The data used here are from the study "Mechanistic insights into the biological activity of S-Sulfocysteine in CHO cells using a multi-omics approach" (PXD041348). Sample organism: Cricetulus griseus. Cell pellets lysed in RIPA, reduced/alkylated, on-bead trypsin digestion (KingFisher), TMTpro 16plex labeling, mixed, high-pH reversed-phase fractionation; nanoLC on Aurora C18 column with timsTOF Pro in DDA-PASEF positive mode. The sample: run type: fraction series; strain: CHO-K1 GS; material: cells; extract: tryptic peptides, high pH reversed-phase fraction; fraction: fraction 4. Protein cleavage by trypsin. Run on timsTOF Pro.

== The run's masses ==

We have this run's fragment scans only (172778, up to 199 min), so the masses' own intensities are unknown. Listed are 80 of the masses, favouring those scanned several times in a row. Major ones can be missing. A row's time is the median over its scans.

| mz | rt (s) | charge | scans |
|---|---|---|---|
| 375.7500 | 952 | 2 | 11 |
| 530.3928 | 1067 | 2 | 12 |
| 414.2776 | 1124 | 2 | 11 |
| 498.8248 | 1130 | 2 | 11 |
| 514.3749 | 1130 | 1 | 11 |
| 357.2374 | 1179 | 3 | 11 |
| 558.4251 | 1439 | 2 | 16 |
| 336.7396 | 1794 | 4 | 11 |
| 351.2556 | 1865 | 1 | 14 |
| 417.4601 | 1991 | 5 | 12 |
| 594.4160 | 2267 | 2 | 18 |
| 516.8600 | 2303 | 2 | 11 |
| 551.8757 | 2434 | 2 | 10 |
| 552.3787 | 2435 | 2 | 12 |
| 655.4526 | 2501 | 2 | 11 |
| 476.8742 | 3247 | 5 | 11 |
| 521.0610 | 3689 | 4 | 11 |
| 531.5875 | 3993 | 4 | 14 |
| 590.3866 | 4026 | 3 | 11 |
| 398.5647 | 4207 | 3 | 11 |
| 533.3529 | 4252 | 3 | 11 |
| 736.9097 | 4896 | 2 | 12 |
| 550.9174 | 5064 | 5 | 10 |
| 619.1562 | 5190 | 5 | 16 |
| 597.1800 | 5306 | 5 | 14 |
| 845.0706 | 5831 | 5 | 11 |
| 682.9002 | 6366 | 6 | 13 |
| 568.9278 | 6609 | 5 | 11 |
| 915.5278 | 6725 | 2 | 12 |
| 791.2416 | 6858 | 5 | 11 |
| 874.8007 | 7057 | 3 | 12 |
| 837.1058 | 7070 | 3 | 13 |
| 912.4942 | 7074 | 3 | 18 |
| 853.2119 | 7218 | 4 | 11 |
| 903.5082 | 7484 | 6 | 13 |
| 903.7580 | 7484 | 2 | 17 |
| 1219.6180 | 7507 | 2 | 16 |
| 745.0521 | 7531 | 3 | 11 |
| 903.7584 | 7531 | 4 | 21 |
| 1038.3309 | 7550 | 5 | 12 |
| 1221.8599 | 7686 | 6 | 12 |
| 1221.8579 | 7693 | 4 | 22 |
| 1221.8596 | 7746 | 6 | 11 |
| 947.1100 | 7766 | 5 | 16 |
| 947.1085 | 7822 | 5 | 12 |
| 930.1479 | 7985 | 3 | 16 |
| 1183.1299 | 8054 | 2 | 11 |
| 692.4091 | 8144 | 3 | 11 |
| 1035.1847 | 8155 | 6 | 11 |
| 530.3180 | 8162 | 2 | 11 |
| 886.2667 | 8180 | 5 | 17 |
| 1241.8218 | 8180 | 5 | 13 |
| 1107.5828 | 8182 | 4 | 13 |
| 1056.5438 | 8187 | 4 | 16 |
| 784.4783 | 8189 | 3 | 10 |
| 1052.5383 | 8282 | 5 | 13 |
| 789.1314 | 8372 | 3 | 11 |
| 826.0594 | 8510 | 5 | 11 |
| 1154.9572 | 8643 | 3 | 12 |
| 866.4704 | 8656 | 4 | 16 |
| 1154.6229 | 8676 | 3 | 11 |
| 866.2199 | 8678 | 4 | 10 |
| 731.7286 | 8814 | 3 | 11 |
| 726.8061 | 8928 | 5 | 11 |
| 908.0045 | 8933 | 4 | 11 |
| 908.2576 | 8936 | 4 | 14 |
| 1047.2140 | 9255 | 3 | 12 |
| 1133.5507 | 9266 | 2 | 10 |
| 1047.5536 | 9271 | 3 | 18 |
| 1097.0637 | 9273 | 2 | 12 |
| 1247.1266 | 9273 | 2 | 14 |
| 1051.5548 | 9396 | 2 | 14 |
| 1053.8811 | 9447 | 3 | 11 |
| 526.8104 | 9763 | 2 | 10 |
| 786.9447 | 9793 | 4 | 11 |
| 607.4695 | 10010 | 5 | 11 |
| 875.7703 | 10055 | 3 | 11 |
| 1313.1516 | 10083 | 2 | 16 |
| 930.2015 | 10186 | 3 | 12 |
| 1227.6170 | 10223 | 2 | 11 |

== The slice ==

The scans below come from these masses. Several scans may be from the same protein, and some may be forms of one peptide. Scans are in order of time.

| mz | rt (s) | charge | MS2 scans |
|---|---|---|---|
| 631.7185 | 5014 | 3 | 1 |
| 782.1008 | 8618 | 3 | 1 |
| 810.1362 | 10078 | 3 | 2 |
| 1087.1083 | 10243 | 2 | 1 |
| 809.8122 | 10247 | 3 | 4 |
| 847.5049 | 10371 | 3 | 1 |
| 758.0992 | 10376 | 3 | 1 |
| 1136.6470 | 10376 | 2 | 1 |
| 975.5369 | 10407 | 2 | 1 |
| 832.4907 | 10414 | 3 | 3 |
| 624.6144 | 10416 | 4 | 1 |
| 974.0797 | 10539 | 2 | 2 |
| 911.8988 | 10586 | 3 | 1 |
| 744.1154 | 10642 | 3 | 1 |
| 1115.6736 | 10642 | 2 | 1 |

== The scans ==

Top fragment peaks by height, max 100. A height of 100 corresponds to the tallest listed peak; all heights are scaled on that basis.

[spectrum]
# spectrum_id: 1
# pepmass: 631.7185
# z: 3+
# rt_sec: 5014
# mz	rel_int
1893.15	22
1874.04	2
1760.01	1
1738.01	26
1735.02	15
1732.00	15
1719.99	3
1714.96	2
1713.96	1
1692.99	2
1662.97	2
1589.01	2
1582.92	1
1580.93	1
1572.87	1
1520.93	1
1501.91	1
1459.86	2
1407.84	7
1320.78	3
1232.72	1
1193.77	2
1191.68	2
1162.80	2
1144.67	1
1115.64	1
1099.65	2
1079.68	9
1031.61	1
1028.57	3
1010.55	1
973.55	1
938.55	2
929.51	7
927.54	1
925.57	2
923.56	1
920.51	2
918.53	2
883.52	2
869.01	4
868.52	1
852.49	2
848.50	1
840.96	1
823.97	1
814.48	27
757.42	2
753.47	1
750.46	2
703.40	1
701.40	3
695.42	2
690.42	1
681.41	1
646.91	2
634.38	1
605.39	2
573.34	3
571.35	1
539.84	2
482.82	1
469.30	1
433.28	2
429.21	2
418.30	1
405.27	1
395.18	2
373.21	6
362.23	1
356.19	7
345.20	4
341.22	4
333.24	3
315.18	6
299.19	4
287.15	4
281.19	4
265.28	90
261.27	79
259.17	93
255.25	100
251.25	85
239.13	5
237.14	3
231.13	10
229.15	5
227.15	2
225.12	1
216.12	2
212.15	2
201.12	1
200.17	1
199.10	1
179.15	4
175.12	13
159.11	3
Match: (tmtpro)-QK(tmtpro)VDLQSLPTR
How sure: 0.90
Source protein: Protein dpy-30 homolog (Dpy30, G3HEW0)
Peaks accounted for:
y1	175.12
y3-NH3	356.19
a1	405.27
b1	433.28
b3 2+	482.82
y5	573.34
b7-H2O 2+	695.42
y6	701.40
y7	814.48
y8	929.51
y9-H2O	1010.55
y9	1028.57
b4	1079.68
b7	1407.84
b8	1520.93
p	1893.15

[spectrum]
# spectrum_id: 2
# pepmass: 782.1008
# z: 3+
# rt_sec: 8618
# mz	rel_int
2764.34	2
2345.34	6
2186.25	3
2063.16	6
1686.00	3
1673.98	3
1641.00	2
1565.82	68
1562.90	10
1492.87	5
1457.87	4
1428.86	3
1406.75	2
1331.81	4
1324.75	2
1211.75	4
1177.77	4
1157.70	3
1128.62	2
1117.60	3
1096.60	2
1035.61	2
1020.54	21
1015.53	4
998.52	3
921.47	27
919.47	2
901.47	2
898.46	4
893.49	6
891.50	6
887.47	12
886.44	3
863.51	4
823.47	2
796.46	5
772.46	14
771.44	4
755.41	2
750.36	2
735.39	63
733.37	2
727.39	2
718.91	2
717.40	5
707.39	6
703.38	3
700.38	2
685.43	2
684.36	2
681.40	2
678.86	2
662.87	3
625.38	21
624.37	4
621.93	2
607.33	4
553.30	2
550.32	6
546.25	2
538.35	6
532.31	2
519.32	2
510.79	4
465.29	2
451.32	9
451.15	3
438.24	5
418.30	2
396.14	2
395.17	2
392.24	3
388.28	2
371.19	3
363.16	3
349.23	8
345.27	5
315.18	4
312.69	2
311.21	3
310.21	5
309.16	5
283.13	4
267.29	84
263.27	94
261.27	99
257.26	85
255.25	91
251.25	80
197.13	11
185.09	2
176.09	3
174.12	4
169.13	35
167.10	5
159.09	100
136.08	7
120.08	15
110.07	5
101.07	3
Match: (tmtpro)-SGTGQWVPVLQDFSSK(tmtpro)
How sure: 0.99
Source protein: Integrin alpha FG-GAP repeat containing 1 (Itfg1, A0A8C2MBH0)
Peaks accounted for:
immonium F	120.08
immonium W	159.09
PVL internal	310.21
b1	392.24
y1	451.32
b3-H2O	532.31
y2	538.35
b3	550.32
PVLQD internal	553.30
b4	607.33
y3	625.38
y9 2+	662.87
a5	707.39
b5-H2O	717.40
b5	735.39
y4-NH3	755.41
y4	772.46
y5	887.47
b6	921.47
y6-NH3	998.52
y6	1015.53
b7	1020.54
b8	1117.60
y7	1128.62
y9	1324.75

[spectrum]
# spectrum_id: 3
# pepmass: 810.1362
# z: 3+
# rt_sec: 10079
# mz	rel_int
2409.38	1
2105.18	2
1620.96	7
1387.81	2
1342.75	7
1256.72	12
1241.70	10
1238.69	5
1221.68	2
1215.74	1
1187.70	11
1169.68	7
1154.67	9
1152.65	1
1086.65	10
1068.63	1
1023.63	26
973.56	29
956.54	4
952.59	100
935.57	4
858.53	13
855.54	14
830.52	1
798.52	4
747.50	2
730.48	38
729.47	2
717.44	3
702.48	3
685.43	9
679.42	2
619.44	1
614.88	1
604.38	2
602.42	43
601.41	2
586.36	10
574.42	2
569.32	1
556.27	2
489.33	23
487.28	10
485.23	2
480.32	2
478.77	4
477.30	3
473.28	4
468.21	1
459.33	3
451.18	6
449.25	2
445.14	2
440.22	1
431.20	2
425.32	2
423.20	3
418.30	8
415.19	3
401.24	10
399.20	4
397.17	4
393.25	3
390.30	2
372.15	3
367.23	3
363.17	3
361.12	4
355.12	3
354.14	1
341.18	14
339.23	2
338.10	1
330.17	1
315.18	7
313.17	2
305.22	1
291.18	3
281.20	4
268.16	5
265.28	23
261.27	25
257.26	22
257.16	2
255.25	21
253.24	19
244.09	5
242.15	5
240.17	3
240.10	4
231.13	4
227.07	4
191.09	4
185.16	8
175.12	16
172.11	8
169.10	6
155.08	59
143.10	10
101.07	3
Match: (tmtpro)-LALQQDLTSMAPGLVIQAVR
How sure: 0.99
Source protein: Erlin (Erlin2, G3H1G8)
Peaks accounted for:
immonium Q	101.07
PG internal	155.08
y1	175.12
LQ internal	242.15
QD internal	244.09
PGL internal	268.16
PGLV internal	367.23
QQD internal	372.15
a1	390.30
b1	418.30
y4	473.28
PGLVI internal	480.32
LQQD internal	485.23
b2	489.33
y11-NH3 2+	569.32
a3	574.42
y5	586.36
b3	602.42
y6	685.43
a4	702.48
b4	730.48
y7	798.52
y8	855.54
b5	858.53
y9-NH3	935.57
y9	952.59
b6-NH3	956.54
b6	973.56
y10	1023.63
b7-H2O	1068.63
b7	1086.65
y11	1154.67
b8-H2O	1169.68
b8	1187.70
y12	1241.70
b9-H2O	1256.72
y13	1342.75

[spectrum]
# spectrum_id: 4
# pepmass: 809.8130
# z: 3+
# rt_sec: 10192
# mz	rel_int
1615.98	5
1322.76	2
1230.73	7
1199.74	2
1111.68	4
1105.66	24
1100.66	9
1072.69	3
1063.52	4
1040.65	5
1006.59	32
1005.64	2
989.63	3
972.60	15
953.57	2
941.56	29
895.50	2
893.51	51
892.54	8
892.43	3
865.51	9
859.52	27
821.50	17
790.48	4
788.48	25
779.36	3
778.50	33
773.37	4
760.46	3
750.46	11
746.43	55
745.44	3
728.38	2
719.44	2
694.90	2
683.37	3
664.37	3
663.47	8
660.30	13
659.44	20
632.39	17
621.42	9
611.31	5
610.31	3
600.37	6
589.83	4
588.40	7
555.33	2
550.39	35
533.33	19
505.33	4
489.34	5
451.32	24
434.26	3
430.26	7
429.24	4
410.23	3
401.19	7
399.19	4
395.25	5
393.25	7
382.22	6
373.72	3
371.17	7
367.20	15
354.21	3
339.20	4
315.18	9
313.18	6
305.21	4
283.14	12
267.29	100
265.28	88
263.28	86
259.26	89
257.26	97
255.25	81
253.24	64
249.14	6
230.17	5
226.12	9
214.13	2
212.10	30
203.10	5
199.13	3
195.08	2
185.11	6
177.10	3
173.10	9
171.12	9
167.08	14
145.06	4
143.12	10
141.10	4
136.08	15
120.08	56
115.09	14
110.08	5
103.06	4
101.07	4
Match: (tmtpro)-EVVNFLVPNAVYDIVK(tmtpro)
How sure: 0.99
Source protein: Erlin (Erlin2, G3H1G8)
Peaks accounted for:
immonium F	120.08
immonium Y	136.08
PNA internal	283.14
intact tag	305.21
b1	434.26
y1	451.32
a2	505.33
b2	533.33
y2	550.39
b3	632.39
PNAVYD internal	660.30
y3	663.47
b4	746.43
y4	778.50
a5	865.51
b5	893.51
y5	941.56
b6	1006.59
y6	1040.65
b7	1105.66
y7	1111.68
y9	1322.76

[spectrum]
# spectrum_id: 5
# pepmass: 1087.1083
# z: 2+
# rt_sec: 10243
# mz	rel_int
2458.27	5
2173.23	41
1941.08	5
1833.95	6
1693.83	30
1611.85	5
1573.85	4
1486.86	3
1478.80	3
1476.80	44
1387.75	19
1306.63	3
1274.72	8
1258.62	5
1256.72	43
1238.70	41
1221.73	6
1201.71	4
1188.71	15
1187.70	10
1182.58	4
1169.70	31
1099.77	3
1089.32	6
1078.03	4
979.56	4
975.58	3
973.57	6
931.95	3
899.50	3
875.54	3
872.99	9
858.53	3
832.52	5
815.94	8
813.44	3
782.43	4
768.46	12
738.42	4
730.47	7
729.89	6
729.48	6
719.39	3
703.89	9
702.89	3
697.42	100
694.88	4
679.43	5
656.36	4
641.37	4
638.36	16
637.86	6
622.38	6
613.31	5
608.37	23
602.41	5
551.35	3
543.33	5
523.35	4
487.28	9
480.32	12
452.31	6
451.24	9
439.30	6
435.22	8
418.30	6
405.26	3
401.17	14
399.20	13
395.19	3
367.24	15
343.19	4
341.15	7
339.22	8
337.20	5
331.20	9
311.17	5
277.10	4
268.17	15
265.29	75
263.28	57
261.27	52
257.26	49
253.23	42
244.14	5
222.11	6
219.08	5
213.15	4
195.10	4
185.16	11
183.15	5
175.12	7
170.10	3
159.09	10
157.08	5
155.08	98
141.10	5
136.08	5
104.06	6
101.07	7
Against scan 3, the neutral mass is about 255.18 Da lighter. Shared peaks include scan 3's b1, b3, b4, b5, b6 and b8. Moved by the same mass: scan 3's y9 to 697.42 (y7 here), y10 to 768.46 (y8 here), y11 to 899.50 (y9 here).
Match: (tmtpro)-LALQQDLTSMAPGLVIQA
How sure: 0.99
Source protein: Erlin (Erlin2, G3H1G8)
Peaks accounted for:
y3	331.20
b1	418.30
PGLVI internal	480.32
b3	602.41
PGLVIQ internal	608.37
y7	697.42
b4	730.47
y8	768.46
b5	858.53
y9	899.50
b6	973.57
b8	1187.70
b9-H2O	1256.72
b9	1274.72
b10-H2O	1387.75
b11	1476.80
b12	1573.85

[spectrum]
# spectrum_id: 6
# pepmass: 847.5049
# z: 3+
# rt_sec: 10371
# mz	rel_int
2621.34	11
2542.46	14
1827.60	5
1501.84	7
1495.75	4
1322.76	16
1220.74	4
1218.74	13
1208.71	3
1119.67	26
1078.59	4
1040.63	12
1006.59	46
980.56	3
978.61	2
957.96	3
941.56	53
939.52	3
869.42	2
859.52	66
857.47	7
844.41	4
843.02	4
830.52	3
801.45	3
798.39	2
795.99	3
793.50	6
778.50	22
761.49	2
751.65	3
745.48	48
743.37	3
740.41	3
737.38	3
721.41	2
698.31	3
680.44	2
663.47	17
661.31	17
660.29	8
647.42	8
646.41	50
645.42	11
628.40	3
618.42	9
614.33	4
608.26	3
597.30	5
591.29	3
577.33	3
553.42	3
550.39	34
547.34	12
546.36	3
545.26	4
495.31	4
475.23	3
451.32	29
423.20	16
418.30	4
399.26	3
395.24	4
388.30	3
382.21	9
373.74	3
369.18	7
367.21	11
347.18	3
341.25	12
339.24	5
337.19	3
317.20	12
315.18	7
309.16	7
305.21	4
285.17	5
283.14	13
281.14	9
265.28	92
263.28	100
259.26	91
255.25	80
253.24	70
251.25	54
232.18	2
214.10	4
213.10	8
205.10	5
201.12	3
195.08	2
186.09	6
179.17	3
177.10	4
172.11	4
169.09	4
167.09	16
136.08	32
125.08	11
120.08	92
Relative to scan 4, this peptide measures about 113.08 Da heavier. Shared peaks include that scan's y1, y2, y3, y4, y5, y6 and y9. Moved by the same mass: that scan's b1 to 547.34 (b2 here), b2 to 646.41 (b3 here), b3 to 745.48 (b4 here), b4 to 859.52 (b5 here), b5 to 1006.59 (b6 here).
Match: (tmtpro)-IEVVNFLVPNAVYDIVK(tmtpro)
How sure: 0.99
Source protein: Erlin (Erlin2, G3H1G8)
Peaks accounted for:
immonium F	120.08
immonium Y	136.08
intact tag	305.21
VPNA internal	382.21
b1	418.30
y1	451.32
b2	547.34
y2	550.39
a3	618.42
b3-H2O	628.40
b3	646.41
PNAVYD internal	660.29
y3	663.47
b4	745.48
y4	778.50
b5	859.52
y5	941.56
b6	1006.59
y6	1040.63
b7	1119.67
b8	1218.74
y9	1322.76

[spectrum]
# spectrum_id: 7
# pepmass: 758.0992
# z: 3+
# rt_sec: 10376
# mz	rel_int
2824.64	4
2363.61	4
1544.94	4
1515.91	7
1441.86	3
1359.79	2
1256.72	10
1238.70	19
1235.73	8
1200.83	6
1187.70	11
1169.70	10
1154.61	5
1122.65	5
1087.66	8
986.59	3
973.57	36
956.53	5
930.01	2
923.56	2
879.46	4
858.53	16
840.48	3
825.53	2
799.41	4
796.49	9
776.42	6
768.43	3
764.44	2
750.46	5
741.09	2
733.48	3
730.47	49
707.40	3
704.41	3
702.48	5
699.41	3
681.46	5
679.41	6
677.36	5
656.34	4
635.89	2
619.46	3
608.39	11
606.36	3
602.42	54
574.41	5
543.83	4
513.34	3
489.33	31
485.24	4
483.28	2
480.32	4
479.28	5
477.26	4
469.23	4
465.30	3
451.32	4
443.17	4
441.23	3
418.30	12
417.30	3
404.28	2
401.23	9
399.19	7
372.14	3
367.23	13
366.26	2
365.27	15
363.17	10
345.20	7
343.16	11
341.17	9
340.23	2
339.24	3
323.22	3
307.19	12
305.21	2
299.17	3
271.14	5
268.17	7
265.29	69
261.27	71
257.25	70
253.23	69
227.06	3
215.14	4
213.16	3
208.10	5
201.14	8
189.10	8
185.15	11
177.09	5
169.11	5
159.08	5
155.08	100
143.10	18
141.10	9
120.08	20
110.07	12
Compared with scan 5, the neutral mass is about 99.07 Da heavier. Shared peaks include scan 5's b1, b3, b4, b5, b6 and b8. Shifted by that mass: scan 5's y7 to 796.49 (y8 here).
Match: (tmtpro)-LALQQDLTSMAPGLVIQAV
How sure: 0.90
Source protein: Erlin (Erlin2, G3H1G8)
Peaks accounted for:
PGL internal	268.17
PGLV internal	367.23
b1	418.30
PGLVI internal	480.32
b2	489.33
a3	574.41
b3	602.42
a4	702.48
b4	730.47
y8	796.49
b5	858.53
b6-NH3	956.53
b6	973.57
b8-H2O	1169.70
b8	1187.70
b9-H2O	1256.72

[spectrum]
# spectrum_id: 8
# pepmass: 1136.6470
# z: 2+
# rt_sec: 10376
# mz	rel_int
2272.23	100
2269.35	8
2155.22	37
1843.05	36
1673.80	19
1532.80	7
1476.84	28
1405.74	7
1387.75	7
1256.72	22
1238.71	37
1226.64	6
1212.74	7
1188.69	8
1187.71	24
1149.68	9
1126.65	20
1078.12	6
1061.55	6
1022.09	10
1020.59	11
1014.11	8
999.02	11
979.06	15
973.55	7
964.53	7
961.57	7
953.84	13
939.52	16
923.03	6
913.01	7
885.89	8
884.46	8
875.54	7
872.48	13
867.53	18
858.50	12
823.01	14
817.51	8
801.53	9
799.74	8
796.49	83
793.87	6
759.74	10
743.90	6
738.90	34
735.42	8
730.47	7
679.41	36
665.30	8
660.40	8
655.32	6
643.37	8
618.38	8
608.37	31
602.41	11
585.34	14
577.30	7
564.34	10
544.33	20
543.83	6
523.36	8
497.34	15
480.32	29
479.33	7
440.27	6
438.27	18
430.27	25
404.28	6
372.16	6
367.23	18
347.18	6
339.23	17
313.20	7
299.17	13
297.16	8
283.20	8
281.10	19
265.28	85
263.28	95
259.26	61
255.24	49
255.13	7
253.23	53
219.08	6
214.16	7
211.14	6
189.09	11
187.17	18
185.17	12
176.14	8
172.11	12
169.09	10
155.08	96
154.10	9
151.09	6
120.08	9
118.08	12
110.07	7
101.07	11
The same neutral mass as scan 7, at another charge and at about the same time. Shared peaks include that scan's b3, b4, b6, b8 and y8.
Match: (tmtpro)-LALQQDLTSMAPGLVIQAV
How sure: 0.80
Source protein: Erlin (Erlin2, G3H1G8), if the peptide is right
Peaks accounted for:
immonium Q	101.07
y1	118.08
y3-H2O	299.17
y4	430.27
b3	602.41
b4	730.47
y8	796.49
y9	867.53
b6	973.55
b8	1187.71
b9-H2O	1256.72
b10-H2O	1387.75
b15	1843.05
b18	2155.22

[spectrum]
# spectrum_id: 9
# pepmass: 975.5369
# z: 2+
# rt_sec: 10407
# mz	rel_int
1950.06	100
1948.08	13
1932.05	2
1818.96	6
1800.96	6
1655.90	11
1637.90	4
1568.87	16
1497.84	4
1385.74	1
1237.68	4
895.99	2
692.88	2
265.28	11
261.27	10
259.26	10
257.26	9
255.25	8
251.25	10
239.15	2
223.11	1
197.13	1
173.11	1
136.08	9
Match: (tmtpro)-ERPPNPIEFLASYL
How sure: 0.90
Source protein: Protein dpy-30 homolog (Dpy30, G3HEW0)
Peaks accounted for:
immonium Y	136.08
b9 2+	692.88
b8	1237.68
b10	1497.84
b11	1568.87
b12-H2O	1637.90
b12	1655.90
b13-H2O	1800.96
b13	1818.96
p	1950.06

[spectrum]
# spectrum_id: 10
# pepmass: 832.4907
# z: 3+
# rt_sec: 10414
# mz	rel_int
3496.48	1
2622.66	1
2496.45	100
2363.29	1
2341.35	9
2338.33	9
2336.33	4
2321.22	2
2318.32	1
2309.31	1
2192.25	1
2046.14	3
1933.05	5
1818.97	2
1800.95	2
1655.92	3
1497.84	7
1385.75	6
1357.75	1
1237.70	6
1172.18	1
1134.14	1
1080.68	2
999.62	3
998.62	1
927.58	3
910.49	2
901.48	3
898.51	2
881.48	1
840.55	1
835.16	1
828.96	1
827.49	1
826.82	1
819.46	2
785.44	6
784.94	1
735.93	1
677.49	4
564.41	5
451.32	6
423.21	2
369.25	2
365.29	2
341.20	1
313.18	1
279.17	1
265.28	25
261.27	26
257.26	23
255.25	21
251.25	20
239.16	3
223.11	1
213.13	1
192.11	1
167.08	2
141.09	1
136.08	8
Against scan 9, this peptide measures about 545.39 Da heavier. Recurring here: that scan's b8, b10, b12 and b13.
Match: (tmtpro)-ERPPNPIEFLASYLLK(tmtpro)
How sure: 0.99
Source protein: Protein dpy-30 homolog (Dpy30, G3HEW0)
Peaks accounted for:
immonium Y	136.08
y1	451.32
y2	564.41
y3	677.49
b11 2+	784.94
b12-H2O 2+	819.46
y4	840.55
b5-NH3	881.48
b5	898.51
b13-NH3 2+	901.48
y5	927.58
y6	998.62
b8	1237.70
b10	1497.84
b12	1655.92
b13-H2O	1800.95
b13	1818.97

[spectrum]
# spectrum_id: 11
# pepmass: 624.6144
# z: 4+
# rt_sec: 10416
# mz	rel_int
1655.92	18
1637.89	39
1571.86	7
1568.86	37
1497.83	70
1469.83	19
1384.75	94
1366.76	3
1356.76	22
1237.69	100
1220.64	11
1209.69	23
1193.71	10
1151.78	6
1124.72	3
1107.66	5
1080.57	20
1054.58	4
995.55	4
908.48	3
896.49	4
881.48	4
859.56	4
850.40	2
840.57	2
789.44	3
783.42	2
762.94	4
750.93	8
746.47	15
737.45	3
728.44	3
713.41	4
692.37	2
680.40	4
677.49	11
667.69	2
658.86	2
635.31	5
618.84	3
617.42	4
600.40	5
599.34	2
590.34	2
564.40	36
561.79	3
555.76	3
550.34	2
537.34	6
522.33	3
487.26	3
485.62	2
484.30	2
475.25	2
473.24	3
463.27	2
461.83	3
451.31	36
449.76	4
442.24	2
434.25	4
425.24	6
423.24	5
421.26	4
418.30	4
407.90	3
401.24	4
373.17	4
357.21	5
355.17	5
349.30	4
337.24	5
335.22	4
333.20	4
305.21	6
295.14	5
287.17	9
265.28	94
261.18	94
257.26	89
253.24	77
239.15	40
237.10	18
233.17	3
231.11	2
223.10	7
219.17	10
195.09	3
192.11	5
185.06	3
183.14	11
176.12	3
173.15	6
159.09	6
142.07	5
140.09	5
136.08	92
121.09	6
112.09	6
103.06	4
The same neutral mass as scan 10, at another charge and at about the same time. Recurring here: that scan's b8, b10, b12, y1, y2 and y3.
Match: (tmtpro)-ERPPNPIEFLASYLLK(tmtpro)
How sure: 0.99
Source protein: Protein dpy-30 homolog (Dpy30, G3HEW0)
Peaks accounted for:
immonium R-NH3	112.09
immonium Y	136.08
b2-NH3 2+	287.17
intact tag	305.21
b1	434.25
b5 2+	449.76
y1	451.31
y2	564.40
y3	677.49
b5-NH3	881.48
b6	995.55
a8	1209.69
b8-NH3	1220.64
b8	1237.69
a9	1356.76
b9-H2O	1366.76
b9	1384.75
a10	1469.83
b10	1497.83
b11	1568.86
b12-H2O	1637.89
b12	1655.92

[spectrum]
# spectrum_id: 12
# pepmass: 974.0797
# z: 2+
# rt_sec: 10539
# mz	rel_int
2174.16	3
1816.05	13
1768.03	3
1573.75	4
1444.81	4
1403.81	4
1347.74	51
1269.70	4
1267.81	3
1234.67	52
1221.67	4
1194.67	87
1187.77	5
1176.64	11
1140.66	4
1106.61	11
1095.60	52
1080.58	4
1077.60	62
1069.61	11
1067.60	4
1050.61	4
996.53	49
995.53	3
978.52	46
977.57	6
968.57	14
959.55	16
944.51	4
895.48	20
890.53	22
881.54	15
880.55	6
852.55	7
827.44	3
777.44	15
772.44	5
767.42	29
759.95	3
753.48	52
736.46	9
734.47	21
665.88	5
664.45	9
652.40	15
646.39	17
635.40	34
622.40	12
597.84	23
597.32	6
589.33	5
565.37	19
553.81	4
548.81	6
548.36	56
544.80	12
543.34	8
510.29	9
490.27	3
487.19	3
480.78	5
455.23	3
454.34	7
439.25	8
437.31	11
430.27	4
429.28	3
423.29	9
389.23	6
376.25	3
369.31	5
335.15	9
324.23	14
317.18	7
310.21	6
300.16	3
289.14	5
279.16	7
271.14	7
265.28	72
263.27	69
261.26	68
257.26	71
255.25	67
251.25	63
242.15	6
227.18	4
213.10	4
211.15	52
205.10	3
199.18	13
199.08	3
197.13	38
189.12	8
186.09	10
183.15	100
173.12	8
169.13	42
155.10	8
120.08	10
Match: (tmtpro)-AYLDQTVVPILLQGL
How sure: 0.99
Source protein: Protein dpy-30 homolog (Dpy30, G3HEW0)
Peaks accounted for:
y2	189.12
VPI internal	310.21
y3	317.18
PIL internal	324.23
b1	376.25
VPIL internal	423.29
y4	430.27
PILL internal	437.31
PILLQ internal	565.37
b3	652.40
y7-NH3	736.46
y7	753.48
b4	767.42
y8	852.55
b5	895.48
b6-H2O	978.52
b6	996.53
a7	1067.60
b7-H2O	1077.60
b7	1095.60
b8	1194.67
b14	1816.05

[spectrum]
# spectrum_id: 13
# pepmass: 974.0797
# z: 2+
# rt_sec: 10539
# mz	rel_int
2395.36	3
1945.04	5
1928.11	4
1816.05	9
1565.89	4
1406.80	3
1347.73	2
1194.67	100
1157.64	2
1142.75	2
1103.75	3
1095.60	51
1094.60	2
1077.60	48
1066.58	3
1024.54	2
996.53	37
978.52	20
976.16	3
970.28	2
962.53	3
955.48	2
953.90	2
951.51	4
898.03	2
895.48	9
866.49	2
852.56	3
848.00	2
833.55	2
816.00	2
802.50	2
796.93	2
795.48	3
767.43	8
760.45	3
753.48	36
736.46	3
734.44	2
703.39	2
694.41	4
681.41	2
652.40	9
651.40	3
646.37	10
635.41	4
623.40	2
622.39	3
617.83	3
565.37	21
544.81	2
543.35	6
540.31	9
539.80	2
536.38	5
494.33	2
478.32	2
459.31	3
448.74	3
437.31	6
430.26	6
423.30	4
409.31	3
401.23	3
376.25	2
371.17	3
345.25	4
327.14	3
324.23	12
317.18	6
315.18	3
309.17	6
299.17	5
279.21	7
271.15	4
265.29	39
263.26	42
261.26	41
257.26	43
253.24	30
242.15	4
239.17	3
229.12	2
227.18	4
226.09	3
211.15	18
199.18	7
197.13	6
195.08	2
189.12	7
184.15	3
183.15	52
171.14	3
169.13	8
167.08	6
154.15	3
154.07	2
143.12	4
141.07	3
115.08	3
Same precursor as scan 12 and at about the same time. Shared peaks include scan 12's b6, b7, b8, b14, y3, y4, y7 and y8.
Match: (tmtpro)-AYLDQTVVPILLQGL
How sure: 0.99
Source protein: Protein dpy-30 homolog (Dpy30, G3HEW0)
Peaks accounted for:
y3-H2O	299.17
y3	317.18
PIL internal	324.23
b1	376.25
VPIL internal	423.30
y4	430.26
PILL internal	437.31
y5	543.35
PILLQ internal	565.37
PILLQG internal	622.39
b3	652.40
y7-NH3	736.46
y7	753.48
b4	767.43
y8	852.56
b5	895.48
b6-H2O	978.52
b6	996.53
b7-H2O	1077.60
b7	1095.60
b8	1194.67
b14	1816.05

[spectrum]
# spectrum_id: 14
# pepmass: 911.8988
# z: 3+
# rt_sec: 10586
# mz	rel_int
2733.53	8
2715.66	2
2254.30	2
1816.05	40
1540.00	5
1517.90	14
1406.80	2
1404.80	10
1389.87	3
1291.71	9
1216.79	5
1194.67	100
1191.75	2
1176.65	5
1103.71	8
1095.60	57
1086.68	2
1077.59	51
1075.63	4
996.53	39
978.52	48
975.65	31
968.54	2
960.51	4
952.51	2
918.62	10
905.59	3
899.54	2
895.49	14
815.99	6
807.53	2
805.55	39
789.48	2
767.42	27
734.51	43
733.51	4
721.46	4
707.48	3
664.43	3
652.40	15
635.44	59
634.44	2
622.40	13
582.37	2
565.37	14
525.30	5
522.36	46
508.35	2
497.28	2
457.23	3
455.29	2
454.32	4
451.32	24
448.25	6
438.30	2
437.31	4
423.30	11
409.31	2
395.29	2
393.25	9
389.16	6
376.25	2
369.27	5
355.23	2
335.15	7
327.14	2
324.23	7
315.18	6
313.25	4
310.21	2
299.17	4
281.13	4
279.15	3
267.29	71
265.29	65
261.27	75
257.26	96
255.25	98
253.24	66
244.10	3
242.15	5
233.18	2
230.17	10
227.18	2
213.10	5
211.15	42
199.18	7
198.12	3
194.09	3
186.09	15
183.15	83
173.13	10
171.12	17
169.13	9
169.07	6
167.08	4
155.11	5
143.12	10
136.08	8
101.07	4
Compared with scan 12, this peptide measures about 786.53 Da heavier. Shared peaks include that scan's b1, b3, b4, b5, b6, b7, b8 and b14. Moved by the same mass: that scan's y2 to 975.65 (y7 here), y3 to 1103.71 (y8 here), y4 to 1216.79 (y9 here), y7 to 1540.00 (y12 here).
Match: (tmtpro)-AYLDQTVVPILLQGLAVLAK(tmtpro)
How sure: 0.99
Source protein: Protein dpy-30 homolog (Dpy30, G3HEW0)
Peaks accounted for:
immonium Y	136.08
IL-CO internal	199.18
IL internal	227.18
LQG internal	299.17
PIL internal	324.23
LLQ internal	355.23
b1	376.25
VPIL internal	423.30
PILL internal	437.31
y1	451.32
y2	522.36
PILLQ internal	565.37
PILLQG internal	622.40
y3	635.44
b3	652.40
y4	734.51
b4	767.42
y5	805.55
b5	895.49
y6	918.62
a6	968.54
y7	975.65
b6-H2O	978.52
b6	996.53
b7-H2O	1077.59
y8-NH3	1086.68
b7	1095.60
y8	1103.71
b8-H2O	1176.65
b8	1194.67
y9	1216.79
b9	1291.71
b10	1404.80
b11	1517.90
y12	1540.00
b14	1816.05

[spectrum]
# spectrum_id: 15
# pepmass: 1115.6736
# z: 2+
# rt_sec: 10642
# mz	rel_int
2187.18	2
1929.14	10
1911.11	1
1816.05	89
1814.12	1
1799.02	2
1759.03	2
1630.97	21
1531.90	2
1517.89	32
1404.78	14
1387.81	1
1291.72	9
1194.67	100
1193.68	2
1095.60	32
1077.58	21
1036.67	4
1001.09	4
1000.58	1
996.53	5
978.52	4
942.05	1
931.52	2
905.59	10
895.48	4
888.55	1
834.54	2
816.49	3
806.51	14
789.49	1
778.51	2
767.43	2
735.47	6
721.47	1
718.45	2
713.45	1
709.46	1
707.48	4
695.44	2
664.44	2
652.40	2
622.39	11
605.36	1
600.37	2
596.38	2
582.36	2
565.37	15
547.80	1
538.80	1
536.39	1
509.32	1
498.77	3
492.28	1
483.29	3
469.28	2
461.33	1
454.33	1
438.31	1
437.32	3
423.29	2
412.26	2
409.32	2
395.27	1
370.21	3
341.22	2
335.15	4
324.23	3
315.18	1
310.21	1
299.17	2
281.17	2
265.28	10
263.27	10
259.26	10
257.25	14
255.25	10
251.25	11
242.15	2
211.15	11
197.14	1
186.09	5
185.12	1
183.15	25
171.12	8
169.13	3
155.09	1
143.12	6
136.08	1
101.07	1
Against scan 12, the neutral mass is about 283.19 Da heavier. The peaks in common include that scan's b3, b4, b5, b6, b7, b8 and b14. Moved by the same mass: that scan's y3 to 600.37 (y6 here), y4 to 713.45 (y7 here), y7 to 1036.67 (y10 here).
Match: (tmtpro)-AYLDQTVVPILLQGLAVL
How sure: 0.99
Source protein: Protein dpy-30 homolog (Dpy30, G3HEW0)
Peaks accounted for:
immonium Q	101.07
immonium Y	136.08
PI internal	211.15
LQ internal	242.15
LQG internal	299.17
VPI internal	310.21
PIL internal	324.23
GLAV internal	341.22
QGLA internal	370.21
LLQG internal	412.26
PILLQ internal	565.37
y6	600.37
PILLQG internal	622.39
b3	652.40
y7	713.45
b4	767.43
b5	895.48
b6-H2O	978.52
b6	996.53
y10	1036.67
b7-H2O	1077.58
b7	1095.60
b8	1194.67
b9	1291.72
b11	1517.89
b12	1630.97
b13	1759.03
b14-NH3	1799.02
b14	1816.05
b15-H2O	1911.11
b15	1929.14

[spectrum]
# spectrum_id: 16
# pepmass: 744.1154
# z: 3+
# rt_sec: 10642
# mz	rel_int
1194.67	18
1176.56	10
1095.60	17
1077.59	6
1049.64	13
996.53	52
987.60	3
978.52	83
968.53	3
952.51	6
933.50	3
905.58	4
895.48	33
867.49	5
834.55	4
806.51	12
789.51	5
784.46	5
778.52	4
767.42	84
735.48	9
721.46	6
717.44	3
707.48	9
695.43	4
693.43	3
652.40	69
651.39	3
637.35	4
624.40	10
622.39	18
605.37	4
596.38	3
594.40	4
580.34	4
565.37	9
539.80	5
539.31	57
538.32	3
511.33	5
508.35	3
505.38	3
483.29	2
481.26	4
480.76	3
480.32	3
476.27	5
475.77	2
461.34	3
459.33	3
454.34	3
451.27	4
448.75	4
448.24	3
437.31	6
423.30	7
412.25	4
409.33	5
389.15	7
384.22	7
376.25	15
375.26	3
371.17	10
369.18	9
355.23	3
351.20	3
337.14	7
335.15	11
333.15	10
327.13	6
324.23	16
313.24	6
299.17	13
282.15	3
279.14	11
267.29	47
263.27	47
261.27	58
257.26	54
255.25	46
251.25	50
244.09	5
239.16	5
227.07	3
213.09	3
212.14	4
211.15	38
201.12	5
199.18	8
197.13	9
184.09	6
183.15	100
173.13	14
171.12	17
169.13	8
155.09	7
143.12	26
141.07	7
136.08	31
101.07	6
Same neutral mass as scan 15, at another charge and at about the same time. Shared peaks include scan 15's b3, b4, b5, b6, b7 and b8.
Match: (tmtpro)-AYLDQTVVPILLQGLAVL
How sure: 0.80
Source protein: Protein dpy-30 homolog (Dpy30, G3HEW0), if the peptide is right
Peaks accounted for:
immonium Q	101.07
immonium Y	136.08
LQG internal	299.17
PIL internal	324.23
LLQ internal	355.23
b1	376.25
LLQG internal	412.25
VPIL internal	423.30
PILL internal	437.31
a2	511.33
b2	539.31
PILLQ internal	565.37
PILLQG internal	622.39
a3	624.40
b3	652.40
b4	767.42
a5	867.49
b5	895.48
a6	968.53
b6-H2O	978.52
b6	996.53
b7-H2O	1077.59
b7	1095.60
b8	1194.67

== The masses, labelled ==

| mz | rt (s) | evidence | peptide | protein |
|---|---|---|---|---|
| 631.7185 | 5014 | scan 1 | (tmtpro)-QK(tmtpro)VDLQSLPTR | Dpy30 |
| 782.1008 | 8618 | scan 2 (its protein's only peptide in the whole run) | (tmtpro)-SGTGQWVPVLQDFSSK(tmtpro) | Itfg1 (rests on one peptide) |
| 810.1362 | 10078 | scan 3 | (tmtpro)-LALQQDLTSMAPGLVIQAVR | Erlin2 |
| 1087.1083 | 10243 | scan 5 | (tmtpro)-LALQQDLTSMAPGLVIQA | Erlin2 |
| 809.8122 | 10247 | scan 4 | (tmtpro)-EVVNFLVPNAVYDIVK(tmtpro) | Erlin2 |
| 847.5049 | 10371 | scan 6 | (tmtpro)-IEVVNFLVPNAVYDIVK(tmtpro) | Erlin2 |
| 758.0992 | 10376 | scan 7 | (tmtpro)-LALQQDLTSMAPGLVIQAV | Erlin2 |
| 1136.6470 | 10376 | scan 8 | (tmtpro)-LALQQDLTSMAPGLVIQAV (uncertain) | Erlin2, if the peptide is right |
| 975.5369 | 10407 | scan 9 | (tmtpro)-ERPPNPIEFLASYL | Dpy30 |
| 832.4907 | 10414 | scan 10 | (tmtpro)-ERPPNPIEFLASYLLK(tmtpro) | Dpy30 |
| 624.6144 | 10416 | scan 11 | (tmtpro)-ERPPNPIEFLASYLLK(tmtpro) | Dpy30 |
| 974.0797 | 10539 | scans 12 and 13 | (tmtpro)-AYLDQTVVPILLQGL | Dpy30 |
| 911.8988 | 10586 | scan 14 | (tmtpro)-AYLDQTVVPILLQGLAVLAK(tmtpro) | Dpy30 |
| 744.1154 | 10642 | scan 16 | (tmtpro)-AYLDQTVVPILLQGLAVL (uncertain) | Dpy30, if the peptide is right |
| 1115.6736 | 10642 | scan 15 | (tmtpro)-AYLDQTVVPILLQGLAVL | Dpy30 |

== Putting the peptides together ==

- Scans 1, 9, 10, 11, 12, 13, 14 and 15: 6 peptides of Protein dpy-30 homolog (Dpy30, G3HEW0). These scans cover residues 44-90 of its 99 residues. Scan 16 may belong here too.
- Scans 3, 4, 5, 6 and 7: 5 peptides of Erlin (Erlin2, G3H1G8). These scans cover residues 89-105 and 150-169 of its 339 residues. Scan 8 may belong here too.